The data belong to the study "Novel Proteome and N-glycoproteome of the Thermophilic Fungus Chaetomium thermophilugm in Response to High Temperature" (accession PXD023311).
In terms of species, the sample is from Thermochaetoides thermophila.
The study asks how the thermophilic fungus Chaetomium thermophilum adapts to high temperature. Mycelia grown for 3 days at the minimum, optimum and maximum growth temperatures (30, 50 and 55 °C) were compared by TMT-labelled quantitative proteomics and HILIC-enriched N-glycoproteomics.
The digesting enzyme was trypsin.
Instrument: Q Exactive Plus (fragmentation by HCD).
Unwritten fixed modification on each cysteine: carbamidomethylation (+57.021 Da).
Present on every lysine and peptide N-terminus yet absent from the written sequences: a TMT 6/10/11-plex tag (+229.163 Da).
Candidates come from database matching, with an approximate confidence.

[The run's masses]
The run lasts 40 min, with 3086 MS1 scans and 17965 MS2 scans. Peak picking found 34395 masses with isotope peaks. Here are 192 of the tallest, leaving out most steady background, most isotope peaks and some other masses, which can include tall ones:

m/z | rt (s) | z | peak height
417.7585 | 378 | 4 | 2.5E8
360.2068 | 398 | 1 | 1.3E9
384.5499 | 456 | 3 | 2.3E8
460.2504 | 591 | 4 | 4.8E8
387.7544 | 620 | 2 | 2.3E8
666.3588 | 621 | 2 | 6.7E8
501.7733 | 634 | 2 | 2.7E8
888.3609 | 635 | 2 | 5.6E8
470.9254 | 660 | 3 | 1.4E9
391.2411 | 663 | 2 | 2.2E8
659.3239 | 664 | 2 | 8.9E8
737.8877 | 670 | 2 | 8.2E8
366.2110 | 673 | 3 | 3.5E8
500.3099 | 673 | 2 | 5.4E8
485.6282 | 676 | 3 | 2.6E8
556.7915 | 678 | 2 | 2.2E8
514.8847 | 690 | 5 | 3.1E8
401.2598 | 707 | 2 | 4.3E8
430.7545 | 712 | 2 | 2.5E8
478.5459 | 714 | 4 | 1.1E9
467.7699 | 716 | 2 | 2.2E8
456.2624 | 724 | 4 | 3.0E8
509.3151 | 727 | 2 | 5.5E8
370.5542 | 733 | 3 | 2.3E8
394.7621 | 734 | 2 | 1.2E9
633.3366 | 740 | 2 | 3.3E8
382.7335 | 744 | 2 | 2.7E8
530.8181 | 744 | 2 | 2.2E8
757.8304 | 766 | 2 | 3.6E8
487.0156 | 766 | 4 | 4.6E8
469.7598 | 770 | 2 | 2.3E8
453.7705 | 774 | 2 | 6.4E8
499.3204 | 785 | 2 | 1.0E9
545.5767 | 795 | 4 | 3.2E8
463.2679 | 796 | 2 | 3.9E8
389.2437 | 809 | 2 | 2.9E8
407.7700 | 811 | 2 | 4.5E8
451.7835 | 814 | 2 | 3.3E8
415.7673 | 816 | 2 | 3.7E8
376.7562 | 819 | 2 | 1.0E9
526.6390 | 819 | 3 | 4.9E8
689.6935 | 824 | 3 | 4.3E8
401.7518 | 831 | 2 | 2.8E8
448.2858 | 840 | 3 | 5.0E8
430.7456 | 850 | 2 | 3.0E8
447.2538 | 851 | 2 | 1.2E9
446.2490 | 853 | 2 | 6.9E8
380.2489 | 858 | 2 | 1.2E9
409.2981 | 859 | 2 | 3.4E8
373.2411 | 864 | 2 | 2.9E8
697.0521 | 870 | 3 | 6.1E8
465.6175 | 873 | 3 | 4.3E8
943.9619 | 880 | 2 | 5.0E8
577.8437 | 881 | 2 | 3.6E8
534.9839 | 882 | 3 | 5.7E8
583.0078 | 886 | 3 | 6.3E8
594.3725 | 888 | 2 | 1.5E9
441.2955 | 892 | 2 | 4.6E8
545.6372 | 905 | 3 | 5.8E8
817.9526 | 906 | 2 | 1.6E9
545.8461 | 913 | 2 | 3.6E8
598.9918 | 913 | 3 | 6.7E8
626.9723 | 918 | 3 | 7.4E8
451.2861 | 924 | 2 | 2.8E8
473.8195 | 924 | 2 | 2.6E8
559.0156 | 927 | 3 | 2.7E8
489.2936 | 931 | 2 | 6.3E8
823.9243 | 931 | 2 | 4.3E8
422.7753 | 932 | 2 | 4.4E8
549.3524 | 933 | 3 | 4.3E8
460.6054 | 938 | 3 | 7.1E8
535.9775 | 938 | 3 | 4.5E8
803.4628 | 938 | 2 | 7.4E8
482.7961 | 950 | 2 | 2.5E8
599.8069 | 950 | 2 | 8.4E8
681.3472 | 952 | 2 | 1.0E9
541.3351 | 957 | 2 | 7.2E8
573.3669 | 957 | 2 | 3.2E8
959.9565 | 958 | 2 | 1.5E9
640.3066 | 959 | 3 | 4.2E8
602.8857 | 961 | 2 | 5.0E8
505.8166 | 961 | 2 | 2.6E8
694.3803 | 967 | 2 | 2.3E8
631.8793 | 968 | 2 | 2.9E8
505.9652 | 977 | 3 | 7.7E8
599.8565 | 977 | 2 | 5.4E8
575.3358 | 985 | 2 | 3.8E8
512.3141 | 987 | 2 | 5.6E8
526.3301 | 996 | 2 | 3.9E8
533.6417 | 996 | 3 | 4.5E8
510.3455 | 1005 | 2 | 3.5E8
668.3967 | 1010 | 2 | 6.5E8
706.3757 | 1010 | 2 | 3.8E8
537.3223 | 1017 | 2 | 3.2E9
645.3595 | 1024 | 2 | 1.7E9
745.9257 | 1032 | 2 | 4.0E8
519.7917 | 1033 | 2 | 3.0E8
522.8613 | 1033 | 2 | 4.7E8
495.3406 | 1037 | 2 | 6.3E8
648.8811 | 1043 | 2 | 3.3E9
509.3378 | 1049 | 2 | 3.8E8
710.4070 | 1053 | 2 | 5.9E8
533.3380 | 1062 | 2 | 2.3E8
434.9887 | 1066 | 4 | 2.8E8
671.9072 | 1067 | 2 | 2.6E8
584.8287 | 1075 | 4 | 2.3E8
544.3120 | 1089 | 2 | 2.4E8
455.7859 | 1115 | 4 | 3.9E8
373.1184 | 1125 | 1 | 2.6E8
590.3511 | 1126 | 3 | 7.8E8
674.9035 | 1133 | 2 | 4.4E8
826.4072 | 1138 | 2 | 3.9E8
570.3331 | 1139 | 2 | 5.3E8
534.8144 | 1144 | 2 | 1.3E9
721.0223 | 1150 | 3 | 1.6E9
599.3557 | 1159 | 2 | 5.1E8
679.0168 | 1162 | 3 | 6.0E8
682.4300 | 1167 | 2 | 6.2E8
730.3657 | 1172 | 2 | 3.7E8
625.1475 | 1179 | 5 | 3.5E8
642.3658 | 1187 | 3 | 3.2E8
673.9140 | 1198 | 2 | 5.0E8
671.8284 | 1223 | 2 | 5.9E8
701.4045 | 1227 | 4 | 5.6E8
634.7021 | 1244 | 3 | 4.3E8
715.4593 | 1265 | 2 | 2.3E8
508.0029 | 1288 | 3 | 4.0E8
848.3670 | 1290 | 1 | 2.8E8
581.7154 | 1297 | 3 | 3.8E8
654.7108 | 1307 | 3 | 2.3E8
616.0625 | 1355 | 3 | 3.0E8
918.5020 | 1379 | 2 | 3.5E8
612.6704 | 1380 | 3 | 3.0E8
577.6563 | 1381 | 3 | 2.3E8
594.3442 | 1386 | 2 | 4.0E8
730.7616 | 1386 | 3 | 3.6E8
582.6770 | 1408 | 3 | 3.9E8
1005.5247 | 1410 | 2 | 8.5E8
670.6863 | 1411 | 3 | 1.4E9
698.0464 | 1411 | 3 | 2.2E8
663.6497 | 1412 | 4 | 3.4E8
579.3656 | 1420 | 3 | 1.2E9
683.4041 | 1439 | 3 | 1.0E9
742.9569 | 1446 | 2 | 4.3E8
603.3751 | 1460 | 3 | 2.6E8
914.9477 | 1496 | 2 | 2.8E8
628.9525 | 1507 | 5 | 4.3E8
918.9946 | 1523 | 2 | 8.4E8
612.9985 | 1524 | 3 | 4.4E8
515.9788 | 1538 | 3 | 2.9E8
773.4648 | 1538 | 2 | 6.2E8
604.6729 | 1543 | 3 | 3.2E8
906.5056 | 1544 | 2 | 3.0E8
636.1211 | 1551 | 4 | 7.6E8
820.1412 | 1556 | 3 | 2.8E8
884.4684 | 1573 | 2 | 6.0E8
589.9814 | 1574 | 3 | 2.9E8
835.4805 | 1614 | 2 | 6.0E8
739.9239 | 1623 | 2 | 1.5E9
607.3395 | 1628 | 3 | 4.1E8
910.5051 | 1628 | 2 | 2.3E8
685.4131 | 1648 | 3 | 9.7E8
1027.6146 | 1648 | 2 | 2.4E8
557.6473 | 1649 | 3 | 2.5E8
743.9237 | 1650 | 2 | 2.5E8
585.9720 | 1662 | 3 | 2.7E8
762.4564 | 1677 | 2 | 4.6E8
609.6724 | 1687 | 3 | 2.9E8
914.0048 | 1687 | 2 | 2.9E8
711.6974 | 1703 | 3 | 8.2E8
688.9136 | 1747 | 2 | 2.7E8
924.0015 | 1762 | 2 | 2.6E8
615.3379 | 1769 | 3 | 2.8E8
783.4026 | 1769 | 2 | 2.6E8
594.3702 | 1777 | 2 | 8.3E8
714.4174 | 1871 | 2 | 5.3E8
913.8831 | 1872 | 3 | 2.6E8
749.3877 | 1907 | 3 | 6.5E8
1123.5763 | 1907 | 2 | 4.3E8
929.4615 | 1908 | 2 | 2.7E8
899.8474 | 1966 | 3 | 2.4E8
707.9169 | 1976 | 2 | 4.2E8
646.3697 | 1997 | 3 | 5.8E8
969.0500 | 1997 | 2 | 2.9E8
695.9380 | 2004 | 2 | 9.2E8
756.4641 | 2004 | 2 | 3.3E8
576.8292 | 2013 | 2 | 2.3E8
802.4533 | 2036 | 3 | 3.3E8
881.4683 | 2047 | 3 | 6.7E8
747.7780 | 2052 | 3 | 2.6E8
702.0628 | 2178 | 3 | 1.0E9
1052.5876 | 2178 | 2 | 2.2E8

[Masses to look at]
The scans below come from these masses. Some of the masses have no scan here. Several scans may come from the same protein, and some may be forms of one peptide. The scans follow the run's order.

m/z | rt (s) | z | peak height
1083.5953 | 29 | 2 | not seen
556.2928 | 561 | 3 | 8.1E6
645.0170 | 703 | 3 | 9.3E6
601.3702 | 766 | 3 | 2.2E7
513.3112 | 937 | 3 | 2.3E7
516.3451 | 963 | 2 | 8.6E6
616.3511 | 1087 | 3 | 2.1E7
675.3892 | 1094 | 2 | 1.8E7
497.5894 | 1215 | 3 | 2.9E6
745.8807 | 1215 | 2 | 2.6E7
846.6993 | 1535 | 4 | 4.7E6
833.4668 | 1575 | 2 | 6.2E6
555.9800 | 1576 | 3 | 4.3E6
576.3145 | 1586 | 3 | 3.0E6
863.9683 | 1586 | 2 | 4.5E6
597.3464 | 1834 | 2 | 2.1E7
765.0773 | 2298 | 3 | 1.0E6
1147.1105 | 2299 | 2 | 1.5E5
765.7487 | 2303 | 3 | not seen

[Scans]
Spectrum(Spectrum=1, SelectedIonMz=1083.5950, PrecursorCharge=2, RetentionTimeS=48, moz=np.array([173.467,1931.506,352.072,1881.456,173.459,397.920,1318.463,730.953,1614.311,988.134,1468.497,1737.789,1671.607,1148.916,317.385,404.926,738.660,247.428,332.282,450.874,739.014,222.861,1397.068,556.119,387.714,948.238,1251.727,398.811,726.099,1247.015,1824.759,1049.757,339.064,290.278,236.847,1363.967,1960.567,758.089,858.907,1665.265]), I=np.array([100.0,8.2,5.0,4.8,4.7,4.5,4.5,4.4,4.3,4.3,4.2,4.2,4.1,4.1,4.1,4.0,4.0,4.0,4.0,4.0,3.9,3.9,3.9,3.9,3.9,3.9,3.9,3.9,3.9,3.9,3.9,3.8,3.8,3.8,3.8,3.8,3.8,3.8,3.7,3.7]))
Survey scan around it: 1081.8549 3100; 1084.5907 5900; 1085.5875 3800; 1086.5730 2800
Assignment: unidentified

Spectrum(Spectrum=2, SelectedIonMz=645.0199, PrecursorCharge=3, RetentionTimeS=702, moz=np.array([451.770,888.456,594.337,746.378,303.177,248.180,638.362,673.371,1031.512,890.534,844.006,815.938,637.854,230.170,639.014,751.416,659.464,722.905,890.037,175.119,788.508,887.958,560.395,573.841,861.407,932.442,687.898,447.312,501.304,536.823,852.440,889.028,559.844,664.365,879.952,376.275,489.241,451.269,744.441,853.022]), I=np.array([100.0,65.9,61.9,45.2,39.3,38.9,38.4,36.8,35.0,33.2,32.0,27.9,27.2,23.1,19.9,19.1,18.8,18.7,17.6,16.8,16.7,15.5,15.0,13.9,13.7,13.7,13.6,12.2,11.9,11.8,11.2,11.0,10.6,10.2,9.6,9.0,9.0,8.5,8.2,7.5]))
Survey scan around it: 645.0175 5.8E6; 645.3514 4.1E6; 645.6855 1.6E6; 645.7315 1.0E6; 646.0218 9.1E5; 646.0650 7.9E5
Assignment: AKEDVADSAVGEQR (fairly confident, 90%)
Peak labels: 175.119 y1, 303.177 y2, 489.241 y4, 746.378 y7, 861.407 y8, 932.442 y9, 1031.512 y10, 451.770 b4++, 501.304 b5++, 536.823 b6++, 594.337 b7++, 637.854 b8++, 673.371 b9++, 722.905 b10++, 751.416 b11++, 815.938 b12++, 664.365 b9-H2O++, 639.014 p-H2O+++, 230.170 cleaved tag

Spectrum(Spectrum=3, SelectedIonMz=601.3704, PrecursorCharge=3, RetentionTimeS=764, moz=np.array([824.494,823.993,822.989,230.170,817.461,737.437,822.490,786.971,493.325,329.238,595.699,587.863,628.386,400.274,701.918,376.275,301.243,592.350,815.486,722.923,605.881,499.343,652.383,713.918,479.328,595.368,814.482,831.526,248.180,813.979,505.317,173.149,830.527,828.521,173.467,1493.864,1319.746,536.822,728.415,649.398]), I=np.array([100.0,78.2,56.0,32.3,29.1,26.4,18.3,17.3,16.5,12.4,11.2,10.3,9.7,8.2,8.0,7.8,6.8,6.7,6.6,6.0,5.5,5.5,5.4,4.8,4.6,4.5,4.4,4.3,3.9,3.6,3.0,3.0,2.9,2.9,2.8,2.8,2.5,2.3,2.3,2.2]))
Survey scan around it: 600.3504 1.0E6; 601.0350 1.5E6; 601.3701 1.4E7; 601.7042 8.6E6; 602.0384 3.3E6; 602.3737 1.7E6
Assignment: VAVEKPQSEK (confident, 99%)
Peak labels: 376.275 y1, 505.317 y2, 592.350 y3, 817.461 y5, 587.863 y6++, 652.383 y7++, 701.918 y8++, 737.437 y9++, 329.238 b1, 400.274 b2, 499.343 b3, 628.386 b4, 493.325 b5++, 605.881 b7++, 649.398 b8++, 713.918 b9++, 301.243 a1, 595.368 p-H2O+++, 595.699 p-NH3+++, 230.170 cleaved tag

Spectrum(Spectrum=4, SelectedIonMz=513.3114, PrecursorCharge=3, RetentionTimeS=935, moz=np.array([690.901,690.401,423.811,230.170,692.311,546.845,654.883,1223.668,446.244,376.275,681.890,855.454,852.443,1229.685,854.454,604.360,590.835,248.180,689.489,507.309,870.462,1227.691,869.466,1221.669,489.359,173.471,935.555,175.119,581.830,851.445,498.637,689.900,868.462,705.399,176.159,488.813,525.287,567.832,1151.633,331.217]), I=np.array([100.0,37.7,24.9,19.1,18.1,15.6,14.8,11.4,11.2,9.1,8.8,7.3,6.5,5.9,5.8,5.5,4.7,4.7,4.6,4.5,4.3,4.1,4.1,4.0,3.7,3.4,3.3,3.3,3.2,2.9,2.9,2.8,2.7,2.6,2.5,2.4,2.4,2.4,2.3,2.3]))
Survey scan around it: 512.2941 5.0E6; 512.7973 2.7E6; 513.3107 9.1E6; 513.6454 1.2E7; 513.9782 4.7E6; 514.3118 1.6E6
Assignment: TDMDKLK (confident, 99%)
Peak labels: 376.275 y1, 489.359 y2, 423.811 y3++, 546.845 y5++, 604.360 y6++, 331.217 b1, 446.244 b2, 692.311 b4, 525.287 b5++, 581.830 b6++, 507.309 p-H2O+++, 230.170 cleaved tag

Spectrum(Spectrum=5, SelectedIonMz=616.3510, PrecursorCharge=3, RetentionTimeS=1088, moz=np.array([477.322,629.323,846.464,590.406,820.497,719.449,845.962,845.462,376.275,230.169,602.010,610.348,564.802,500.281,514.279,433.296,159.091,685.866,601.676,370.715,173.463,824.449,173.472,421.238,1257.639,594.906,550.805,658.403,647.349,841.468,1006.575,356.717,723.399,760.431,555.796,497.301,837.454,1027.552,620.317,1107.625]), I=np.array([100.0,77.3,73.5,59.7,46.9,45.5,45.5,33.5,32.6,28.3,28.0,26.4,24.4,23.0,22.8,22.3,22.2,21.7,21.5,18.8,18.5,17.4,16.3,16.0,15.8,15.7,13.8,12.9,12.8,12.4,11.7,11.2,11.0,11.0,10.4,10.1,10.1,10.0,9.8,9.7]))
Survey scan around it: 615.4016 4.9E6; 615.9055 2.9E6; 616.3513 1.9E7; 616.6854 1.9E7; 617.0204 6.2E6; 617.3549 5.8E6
Assignment: RQPETWTEITK (confident, 99%)
Peak labels: 376.275 y1, 477.322 y2, 590.406 y3, 719.449 y4, 820.497 y5, 1006.575 y6, 1107.625 y7, 370.715 b4++, 841.468 b5, 421.238 b5++, 1027.552 b6, 514.279 b6++, 564.802 b7++, 1257.639 b8, 629.323 b8++, 685.866 b9++, 497.301 b2-NH3, 723.399 b4-NH3, 824.449 b5-NH3, 555.796 b7-H2O++, 620.317 b8-H2O++, 610.348 p-H2O+++, 159.091 imm. W, 230.169 cleaved tag

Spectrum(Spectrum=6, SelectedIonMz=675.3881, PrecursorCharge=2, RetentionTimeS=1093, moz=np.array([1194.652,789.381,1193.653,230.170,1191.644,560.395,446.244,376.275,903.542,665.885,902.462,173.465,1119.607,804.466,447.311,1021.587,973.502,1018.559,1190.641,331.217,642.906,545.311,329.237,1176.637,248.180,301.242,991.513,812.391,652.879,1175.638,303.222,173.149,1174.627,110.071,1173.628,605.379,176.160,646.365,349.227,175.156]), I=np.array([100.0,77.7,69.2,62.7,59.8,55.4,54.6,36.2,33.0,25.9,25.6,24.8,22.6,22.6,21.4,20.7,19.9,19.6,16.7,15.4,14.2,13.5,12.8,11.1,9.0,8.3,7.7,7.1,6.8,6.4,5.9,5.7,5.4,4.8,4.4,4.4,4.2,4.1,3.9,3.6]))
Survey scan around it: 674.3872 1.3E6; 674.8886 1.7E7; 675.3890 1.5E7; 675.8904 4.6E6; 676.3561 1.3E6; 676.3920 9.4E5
Assignment: TDVEDLAK via the M+1 peak (confident, 99%)
Peak labels: 376.275 y1, 447.311 y2, 560.395 y3, 804.466 y5, 1018.559 y7, 331.217 b1, 446.244 b2, 545.311 b3, 789.381 b5, 902.462 b6, 973.502 b7, 303.222 a1, 665.885 p-H2O++, 230.170 cleaved tag

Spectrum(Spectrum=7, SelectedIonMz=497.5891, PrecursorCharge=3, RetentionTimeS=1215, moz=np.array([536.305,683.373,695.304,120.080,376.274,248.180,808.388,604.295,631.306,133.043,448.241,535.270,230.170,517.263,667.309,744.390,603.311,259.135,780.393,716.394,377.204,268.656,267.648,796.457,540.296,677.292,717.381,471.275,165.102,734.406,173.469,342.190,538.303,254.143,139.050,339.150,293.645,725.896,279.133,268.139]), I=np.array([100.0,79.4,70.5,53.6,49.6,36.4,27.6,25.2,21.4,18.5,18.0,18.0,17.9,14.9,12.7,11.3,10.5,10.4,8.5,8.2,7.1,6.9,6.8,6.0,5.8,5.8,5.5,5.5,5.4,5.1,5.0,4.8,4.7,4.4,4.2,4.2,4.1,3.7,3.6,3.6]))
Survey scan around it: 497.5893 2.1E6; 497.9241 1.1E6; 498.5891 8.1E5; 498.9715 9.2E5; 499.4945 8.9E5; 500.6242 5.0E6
Assignment: M(ox)ASCIFCK (confident, 99%)
Peak labels: 376.274 y1, 536.305 y2, 268.656 y2++, 683.373 y3, 342.190 y3++, 796.457 y4, 377.204 b1, 448.241 b2, 535.270 b3, 695.304 b4, 808.388 b5, 471.275 b3-CH4SO, 517.263 b3-H2O, 631.306 b4-CH4SO, 677.292 b4-H2O, 744.390 b5-CH4SO, 667.309 a4, 780.393 a5, 120.080 imm. F, 133.043 imm. C(cam), 230.170 cleaved tag

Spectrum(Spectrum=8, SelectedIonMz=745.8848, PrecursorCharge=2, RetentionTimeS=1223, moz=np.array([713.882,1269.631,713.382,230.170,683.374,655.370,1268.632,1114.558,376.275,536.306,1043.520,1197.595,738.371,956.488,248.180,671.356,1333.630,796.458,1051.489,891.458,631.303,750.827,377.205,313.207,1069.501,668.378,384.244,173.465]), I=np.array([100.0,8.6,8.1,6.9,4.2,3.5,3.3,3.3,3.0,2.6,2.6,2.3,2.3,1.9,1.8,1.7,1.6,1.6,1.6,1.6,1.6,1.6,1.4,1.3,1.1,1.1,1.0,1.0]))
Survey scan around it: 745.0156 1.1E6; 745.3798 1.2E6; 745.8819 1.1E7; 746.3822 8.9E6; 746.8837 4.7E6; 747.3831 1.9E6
The same neutral mass as scan 7, at another charge and at about the same time. The peaks in common include that scan's b1, y1, y2, y3 and y4.
Assignment: M(ox)ASCIFCK (fairly confident, 90%)
Peak labels: 376.275 y1, 536.306 y2, 683.374 y3, 796.458 y4, 956.488 y5, 1043.520 y6, 1114.558 y7, 377.205 b1, 384.244 b2-CH4SO, 631.303 b4-CH4SO, 891.458 b6-CH4SO, 1051.489 b7-CH4SO, 713.882 p-CH4SO++, 230.170 cleaved tag

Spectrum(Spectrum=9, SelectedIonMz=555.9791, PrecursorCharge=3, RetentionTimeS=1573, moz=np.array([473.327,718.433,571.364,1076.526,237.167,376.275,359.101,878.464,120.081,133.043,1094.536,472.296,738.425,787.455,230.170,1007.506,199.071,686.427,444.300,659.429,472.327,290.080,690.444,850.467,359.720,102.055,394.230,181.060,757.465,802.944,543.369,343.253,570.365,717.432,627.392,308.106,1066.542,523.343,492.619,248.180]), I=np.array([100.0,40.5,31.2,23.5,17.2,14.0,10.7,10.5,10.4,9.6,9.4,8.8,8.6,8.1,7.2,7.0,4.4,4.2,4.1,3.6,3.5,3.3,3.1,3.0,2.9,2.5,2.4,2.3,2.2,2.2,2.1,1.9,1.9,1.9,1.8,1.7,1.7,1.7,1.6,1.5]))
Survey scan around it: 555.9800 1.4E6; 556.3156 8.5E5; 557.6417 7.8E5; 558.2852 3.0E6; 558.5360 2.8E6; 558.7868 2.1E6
Assignment: IEVFCESVPK (confident, 99%)
Peak labels: 376.275 y1, 473.327 y2, 237.167 y2++, 659.429 y4, 343.253 b1, 472.296 b2, 571.364 b3, 718.433 b4, 878.464 b5, 1007.506 b6, 1094.536 b7, 1076.526 b7-H2O, 444.300 a2, 543.369 a3, 850.467 a5, 1066.542 a7, 290.080 internal CE, 308.106 internal FC, 102.055 imm. E, 120.081 imm. F, 133.043 imm. C(cam), 230.170 cleaved tag

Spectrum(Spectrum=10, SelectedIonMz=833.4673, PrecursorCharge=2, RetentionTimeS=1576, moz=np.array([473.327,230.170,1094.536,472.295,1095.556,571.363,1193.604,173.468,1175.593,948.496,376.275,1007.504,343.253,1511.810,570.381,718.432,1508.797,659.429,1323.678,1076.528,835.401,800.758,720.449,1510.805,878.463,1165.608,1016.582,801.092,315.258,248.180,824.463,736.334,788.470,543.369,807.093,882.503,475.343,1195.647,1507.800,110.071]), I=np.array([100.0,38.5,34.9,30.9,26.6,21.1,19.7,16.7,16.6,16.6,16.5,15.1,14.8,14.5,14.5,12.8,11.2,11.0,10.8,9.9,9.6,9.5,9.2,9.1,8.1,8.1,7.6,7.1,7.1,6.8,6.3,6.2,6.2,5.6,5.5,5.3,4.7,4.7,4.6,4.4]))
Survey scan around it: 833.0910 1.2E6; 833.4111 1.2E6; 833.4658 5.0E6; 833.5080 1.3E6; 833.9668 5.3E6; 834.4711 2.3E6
The same neutral mass as scan 9, in a different charge state and at about the same time. Shared peaks include scan 9's b3, b4, b5, b6, b7, y1, y2 and y4.
Assignment: IEVFCESVPK (confident, 99%)
Peak labels: 376.275 y1, 473.327 y2, 659.429 y4, 788.470 y5, 948.496 y6, 1323.678 y9, 343.253 b1, 472.295 b2, 571.363 b3, 718.432 b4, 878.463 b5, 1007.504 b6, 1094.536 b7, 1193.604 b8, 1076.528 b7-H2O, 1175.593 b8-H2O, 315.258 a1, 543.369 a3, 1165.608 a8, 824.463 p-H2O++, 230.170 cleaved tag

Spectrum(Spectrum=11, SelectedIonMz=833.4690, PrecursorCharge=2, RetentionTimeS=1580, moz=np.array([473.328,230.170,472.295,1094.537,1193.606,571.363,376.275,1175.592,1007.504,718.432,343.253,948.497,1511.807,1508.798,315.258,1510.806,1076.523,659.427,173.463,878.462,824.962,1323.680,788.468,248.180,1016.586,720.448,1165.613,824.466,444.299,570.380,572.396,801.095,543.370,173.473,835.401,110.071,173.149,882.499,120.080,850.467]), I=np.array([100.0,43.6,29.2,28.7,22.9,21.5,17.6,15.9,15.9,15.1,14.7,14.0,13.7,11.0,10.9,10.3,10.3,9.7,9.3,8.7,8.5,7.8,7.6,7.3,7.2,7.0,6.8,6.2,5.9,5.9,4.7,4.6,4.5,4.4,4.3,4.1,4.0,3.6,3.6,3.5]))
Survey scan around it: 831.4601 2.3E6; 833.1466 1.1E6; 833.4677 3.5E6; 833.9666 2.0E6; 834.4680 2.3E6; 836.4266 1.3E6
The same precursor as scan 10 and at about the same time. The peaks in common include that scan's b7, b8, y1, y2, y4, y5, y6 and y9.
Assignment: IEVFCESVPK (confident, 99%)
Peak labels: 376.275 y1, 473.328 y2, 572.396 y3, 659.427 y4, 788.468 y5, 948.497 y6, 1323.680 y9, 343.253 b1, 472.295 b2, 571.363 b3, 718.432 b4, 878.462 b5, 1007.504 b6, 1094.537 b7, 1193.606 b8, 1076.523 b7-H2O, 1175.592 b8-H2O, 315.258 a1, 444.299 a2, 543.370 a3, 850.467 a5, 1165.613 a8, 824.466 p-H2O++, 120.080 imm. F, 230.170 cleaved tag, 824.962 p-H2O++ iso1

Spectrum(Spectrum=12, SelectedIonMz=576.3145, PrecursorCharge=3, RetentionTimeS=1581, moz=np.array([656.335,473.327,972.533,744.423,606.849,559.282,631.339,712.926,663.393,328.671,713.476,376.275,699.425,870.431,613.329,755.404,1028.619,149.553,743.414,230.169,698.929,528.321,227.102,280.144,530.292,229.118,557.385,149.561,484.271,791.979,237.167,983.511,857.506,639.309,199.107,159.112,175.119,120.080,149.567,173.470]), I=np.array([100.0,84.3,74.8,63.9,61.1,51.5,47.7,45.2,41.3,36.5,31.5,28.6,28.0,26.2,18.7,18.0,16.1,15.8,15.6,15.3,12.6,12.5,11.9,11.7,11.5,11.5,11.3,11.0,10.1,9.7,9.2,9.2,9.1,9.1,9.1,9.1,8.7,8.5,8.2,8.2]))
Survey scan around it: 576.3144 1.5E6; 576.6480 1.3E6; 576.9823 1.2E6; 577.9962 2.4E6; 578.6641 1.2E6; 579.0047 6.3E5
Assignment: NWTIIDVPPGTER (confident, 99%)
Peak labels: 175.119 y1, 559.282 y5, 280.144 y5++, 656.335 y6, 328.671 y6++, 755.404 y7, 870.431 y8, 983.511 y9, 530.292 b2, 631.339 b3, 744.423 b4, 857.506 b5, 972.533 b6, 639.309 y6-NH3, 613.329 b3-H2O, 229.118 internal ID, 230.169 cleaved tag
Likely also present: LLTVGISDPEPK, charge 3, m/z 576.35; its peaks: 376.275 y1, 473.327 y2, 557.385 b3, 699.425 y4, 713.476 b5, 1028.619 b8

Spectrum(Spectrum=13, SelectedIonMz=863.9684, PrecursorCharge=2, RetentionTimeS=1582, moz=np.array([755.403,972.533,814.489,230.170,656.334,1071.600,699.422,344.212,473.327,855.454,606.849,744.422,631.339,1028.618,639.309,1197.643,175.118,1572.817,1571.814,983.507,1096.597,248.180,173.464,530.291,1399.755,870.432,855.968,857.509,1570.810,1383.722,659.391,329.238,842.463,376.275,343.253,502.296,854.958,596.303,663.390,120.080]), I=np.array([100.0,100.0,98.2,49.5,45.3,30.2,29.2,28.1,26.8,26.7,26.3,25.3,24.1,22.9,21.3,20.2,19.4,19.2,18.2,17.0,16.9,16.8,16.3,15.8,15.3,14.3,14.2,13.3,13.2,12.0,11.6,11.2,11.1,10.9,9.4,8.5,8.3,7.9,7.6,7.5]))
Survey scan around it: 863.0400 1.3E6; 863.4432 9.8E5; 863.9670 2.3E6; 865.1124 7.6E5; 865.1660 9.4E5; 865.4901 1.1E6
The same neutral mass as scan 12, at another charge and at about the same time. The peaks in common include scan 12's b4, b5, b6, y1, y6, y7, y8 and y9.
Assignment: NWTIIDVPPGTER (confident, 99%)
Peak labels: 175.118 y1, 656.334 y6, 755.403 y7, 870.432 y8, 983.507 y9, 1096.597 y10, 1197.643 y11, 1383.722 y12, 344.212 b1, 530.291 b2, 631.339 b3, 744.422 b4, 857.509 b5, 972.533 b6, 1071.600 b7, 639.309 y6-NH3, 502.296 a2, 854.958 p-H2O++, 855.454 p-NH3++, 230.170 cleaved tag

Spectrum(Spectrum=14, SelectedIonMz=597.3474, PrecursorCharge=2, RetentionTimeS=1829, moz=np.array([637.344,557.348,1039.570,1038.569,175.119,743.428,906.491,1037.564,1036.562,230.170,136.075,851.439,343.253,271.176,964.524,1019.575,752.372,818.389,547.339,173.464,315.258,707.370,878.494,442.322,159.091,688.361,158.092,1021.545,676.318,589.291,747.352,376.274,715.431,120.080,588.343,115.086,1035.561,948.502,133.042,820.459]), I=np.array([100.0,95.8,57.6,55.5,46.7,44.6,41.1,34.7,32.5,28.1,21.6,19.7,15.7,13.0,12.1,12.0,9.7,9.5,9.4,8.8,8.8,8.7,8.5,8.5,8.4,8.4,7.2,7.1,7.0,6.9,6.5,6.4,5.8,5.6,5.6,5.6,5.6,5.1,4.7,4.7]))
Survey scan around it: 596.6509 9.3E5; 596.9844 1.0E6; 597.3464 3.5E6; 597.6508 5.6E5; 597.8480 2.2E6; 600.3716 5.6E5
Assignment: LVDWYLR (confident, 99%)
Peak labels: 175.119 y1, 637.344 y4, 752.372 y5, 851.439 y6, 343.253 b1, 442.322 b2, 557.348 b3, 743.428 b4, 906.491 b5, 1019.575 b6, 158.092 y1-NH3, 271.176 y2-NH3, 315.258 a1, 715.431 a4, 878.494 a5, 588.343 p-H2O++, 136.075 imm. Y, 159.091 imm. W, 230.170 cleaved tag

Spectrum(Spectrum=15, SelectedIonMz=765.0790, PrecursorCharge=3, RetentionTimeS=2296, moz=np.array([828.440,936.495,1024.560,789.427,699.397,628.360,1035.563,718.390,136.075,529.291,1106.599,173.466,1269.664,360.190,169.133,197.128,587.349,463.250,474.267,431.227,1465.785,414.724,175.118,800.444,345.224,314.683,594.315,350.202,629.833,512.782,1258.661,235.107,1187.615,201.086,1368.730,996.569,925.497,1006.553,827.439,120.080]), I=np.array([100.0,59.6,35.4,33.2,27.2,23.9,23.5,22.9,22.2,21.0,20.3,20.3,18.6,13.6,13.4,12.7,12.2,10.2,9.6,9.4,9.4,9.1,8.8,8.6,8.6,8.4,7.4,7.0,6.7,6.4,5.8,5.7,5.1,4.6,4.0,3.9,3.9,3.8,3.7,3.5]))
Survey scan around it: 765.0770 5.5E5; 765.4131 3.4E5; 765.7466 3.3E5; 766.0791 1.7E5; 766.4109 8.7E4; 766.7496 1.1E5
Assignment: GNQVAEPVYAVFAMLEAVR (confident, 99%)
Peak labels: 175.118 y1, 345.224 y3, 474.267 y4, 587.349 y5, 718.390 y6, 789.427 y7, 936.495 y8, 1035.563 y9, 1106.599 y10, 1269.664 y11, 1368.730 y12, 1465.785 y13, 529.291 b3, 628.360 b4, 699.397 b5, 828.440 b6, 925.497 b7, 1024.560 b8, 1187.615 b9, 1258.661 b10, 1006.553 b8-H2O, 800.444 a6, 996.569 a8, 169.133 internal PV-CO, 197.128 internal PV, 201.086 internal AE, 235.107 internal YA, 360.190 internal PVY, 431.227 internal PVYA, 120.080 imm. F, 136.075 imm. Y

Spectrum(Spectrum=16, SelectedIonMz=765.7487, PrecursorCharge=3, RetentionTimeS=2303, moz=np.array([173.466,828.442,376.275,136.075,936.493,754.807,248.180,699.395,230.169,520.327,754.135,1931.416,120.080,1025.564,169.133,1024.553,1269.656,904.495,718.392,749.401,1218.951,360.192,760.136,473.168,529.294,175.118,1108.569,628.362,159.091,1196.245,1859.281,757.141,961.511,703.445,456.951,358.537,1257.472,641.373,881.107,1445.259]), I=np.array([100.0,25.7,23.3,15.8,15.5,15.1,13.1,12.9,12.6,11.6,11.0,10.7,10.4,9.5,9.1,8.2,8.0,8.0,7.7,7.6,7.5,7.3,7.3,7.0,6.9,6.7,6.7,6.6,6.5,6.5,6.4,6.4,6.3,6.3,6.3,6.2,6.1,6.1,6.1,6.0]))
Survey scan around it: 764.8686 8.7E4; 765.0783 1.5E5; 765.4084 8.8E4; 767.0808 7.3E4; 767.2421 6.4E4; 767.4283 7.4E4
Assignment: GNQVAEPVYAVFAMLEAVR via the M+2 peak (fairly confident, 90%)
Peak labels: 175.118 y1, 718.392 y6, 936.493 y8, 1269.656 y11, 529.294 b3, 628.362 b4, 699.395 b5, 828.442 b6, 1024.553 b8, 360.192 internal PVY, 120.080 imm. F, 136.075 imm. Y, 230.169 cleaved tag, 1025.564 b8 iso1

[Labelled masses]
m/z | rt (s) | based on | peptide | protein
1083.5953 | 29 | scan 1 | no label | -
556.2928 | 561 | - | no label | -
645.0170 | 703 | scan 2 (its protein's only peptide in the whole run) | AKEDVADSAVGEQR | Ubiquitin thiolesterase-like protein (G0SG97) (rests on one peptide)
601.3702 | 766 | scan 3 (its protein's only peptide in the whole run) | VAVEKPQSEK | Ste24 endopeptidase (G0SG88) (rests on one peptide)
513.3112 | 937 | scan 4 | TDMDKLK | Adenosine 5'-monophosphoramidase HNT1 (G0S2K6)
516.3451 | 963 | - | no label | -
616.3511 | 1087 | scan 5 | RQPETWTEITK | DUF8035 domain-containing protein (G0S1R6)
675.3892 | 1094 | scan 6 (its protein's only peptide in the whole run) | TDVEDLAK via the M+1 peak | Ste24 endopeptidase (G0SG88) (rests on one peptide)
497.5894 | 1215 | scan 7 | M(ox)ASCIFCK | Adenosine 5'-monophosphoramidase HNT1 (G0S2K6)
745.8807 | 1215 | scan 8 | M(ox)ASCIFCK | Adenosine 5'-monophosphoramidase HNT1 (G0S2K6)
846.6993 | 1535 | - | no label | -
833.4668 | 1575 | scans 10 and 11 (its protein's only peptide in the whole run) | IEVFCESVPK | Peptidyl-prolyl cis-trans isomerase (G0RY36) (rests on one peptide)
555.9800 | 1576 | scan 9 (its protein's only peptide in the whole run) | IEVFCESVPK | Peptidyl-prolyl cis-trans isomerase (G0RY36) (rests on one peptide)
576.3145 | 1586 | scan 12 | NWTIIDVPPGTER | DUF8035 domain-containing protein (G0S1R6)
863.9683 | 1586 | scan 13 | NWTIIDVPPGTER | DUF8035 domain-containing protein (G0S1R6)
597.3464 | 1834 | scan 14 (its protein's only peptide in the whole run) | LVDWYLR | Eukaryotic translation initiation factor 3 subunit L (G0S6U7) (rests on one peptide)
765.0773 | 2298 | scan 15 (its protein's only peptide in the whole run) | GNQVAEPVYAVFAMLEAVR | Uncharacterized protein (G0SAQ0) (rests on one peptide)
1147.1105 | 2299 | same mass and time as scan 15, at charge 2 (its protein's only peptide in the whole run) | GNQVAEPVYAVFAMLEAVR | Uncharacterized protein (G0SAQ0) (rests on one peptide)
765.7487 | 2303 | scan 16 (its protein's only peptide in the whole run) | GNQVAEPVYAVFAMLEAVR via the M+2 peak | Uncharacterized protein (G0SAQ0) (rests on one peptide)

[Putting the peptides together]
- Scans 3 and 6: 2 peptides of Ste24 endopeptidase (CTHT_0065460, G0SG88, Chaetomium thermophilum). These scans cover residues 236-243 and 439-448 of its 682 residues.
- Scans 4, 7 and 8: 2 peptides of Adenosine 5'-monophosphoramidase HNT1 (CTHT_0017560, G0S2K6, Chaetomium thermophilum). These scans cover residues 1-8 and 120-126 of its 136 residues.
- Scans 5, 12 and 13: 2 peptides of DUF8035 domain-containing protein (CTHT_0014550, G0S1R6, Chaetomium thermophilum). These scans cover residues 308-320 and 423-433 of its 562 residues.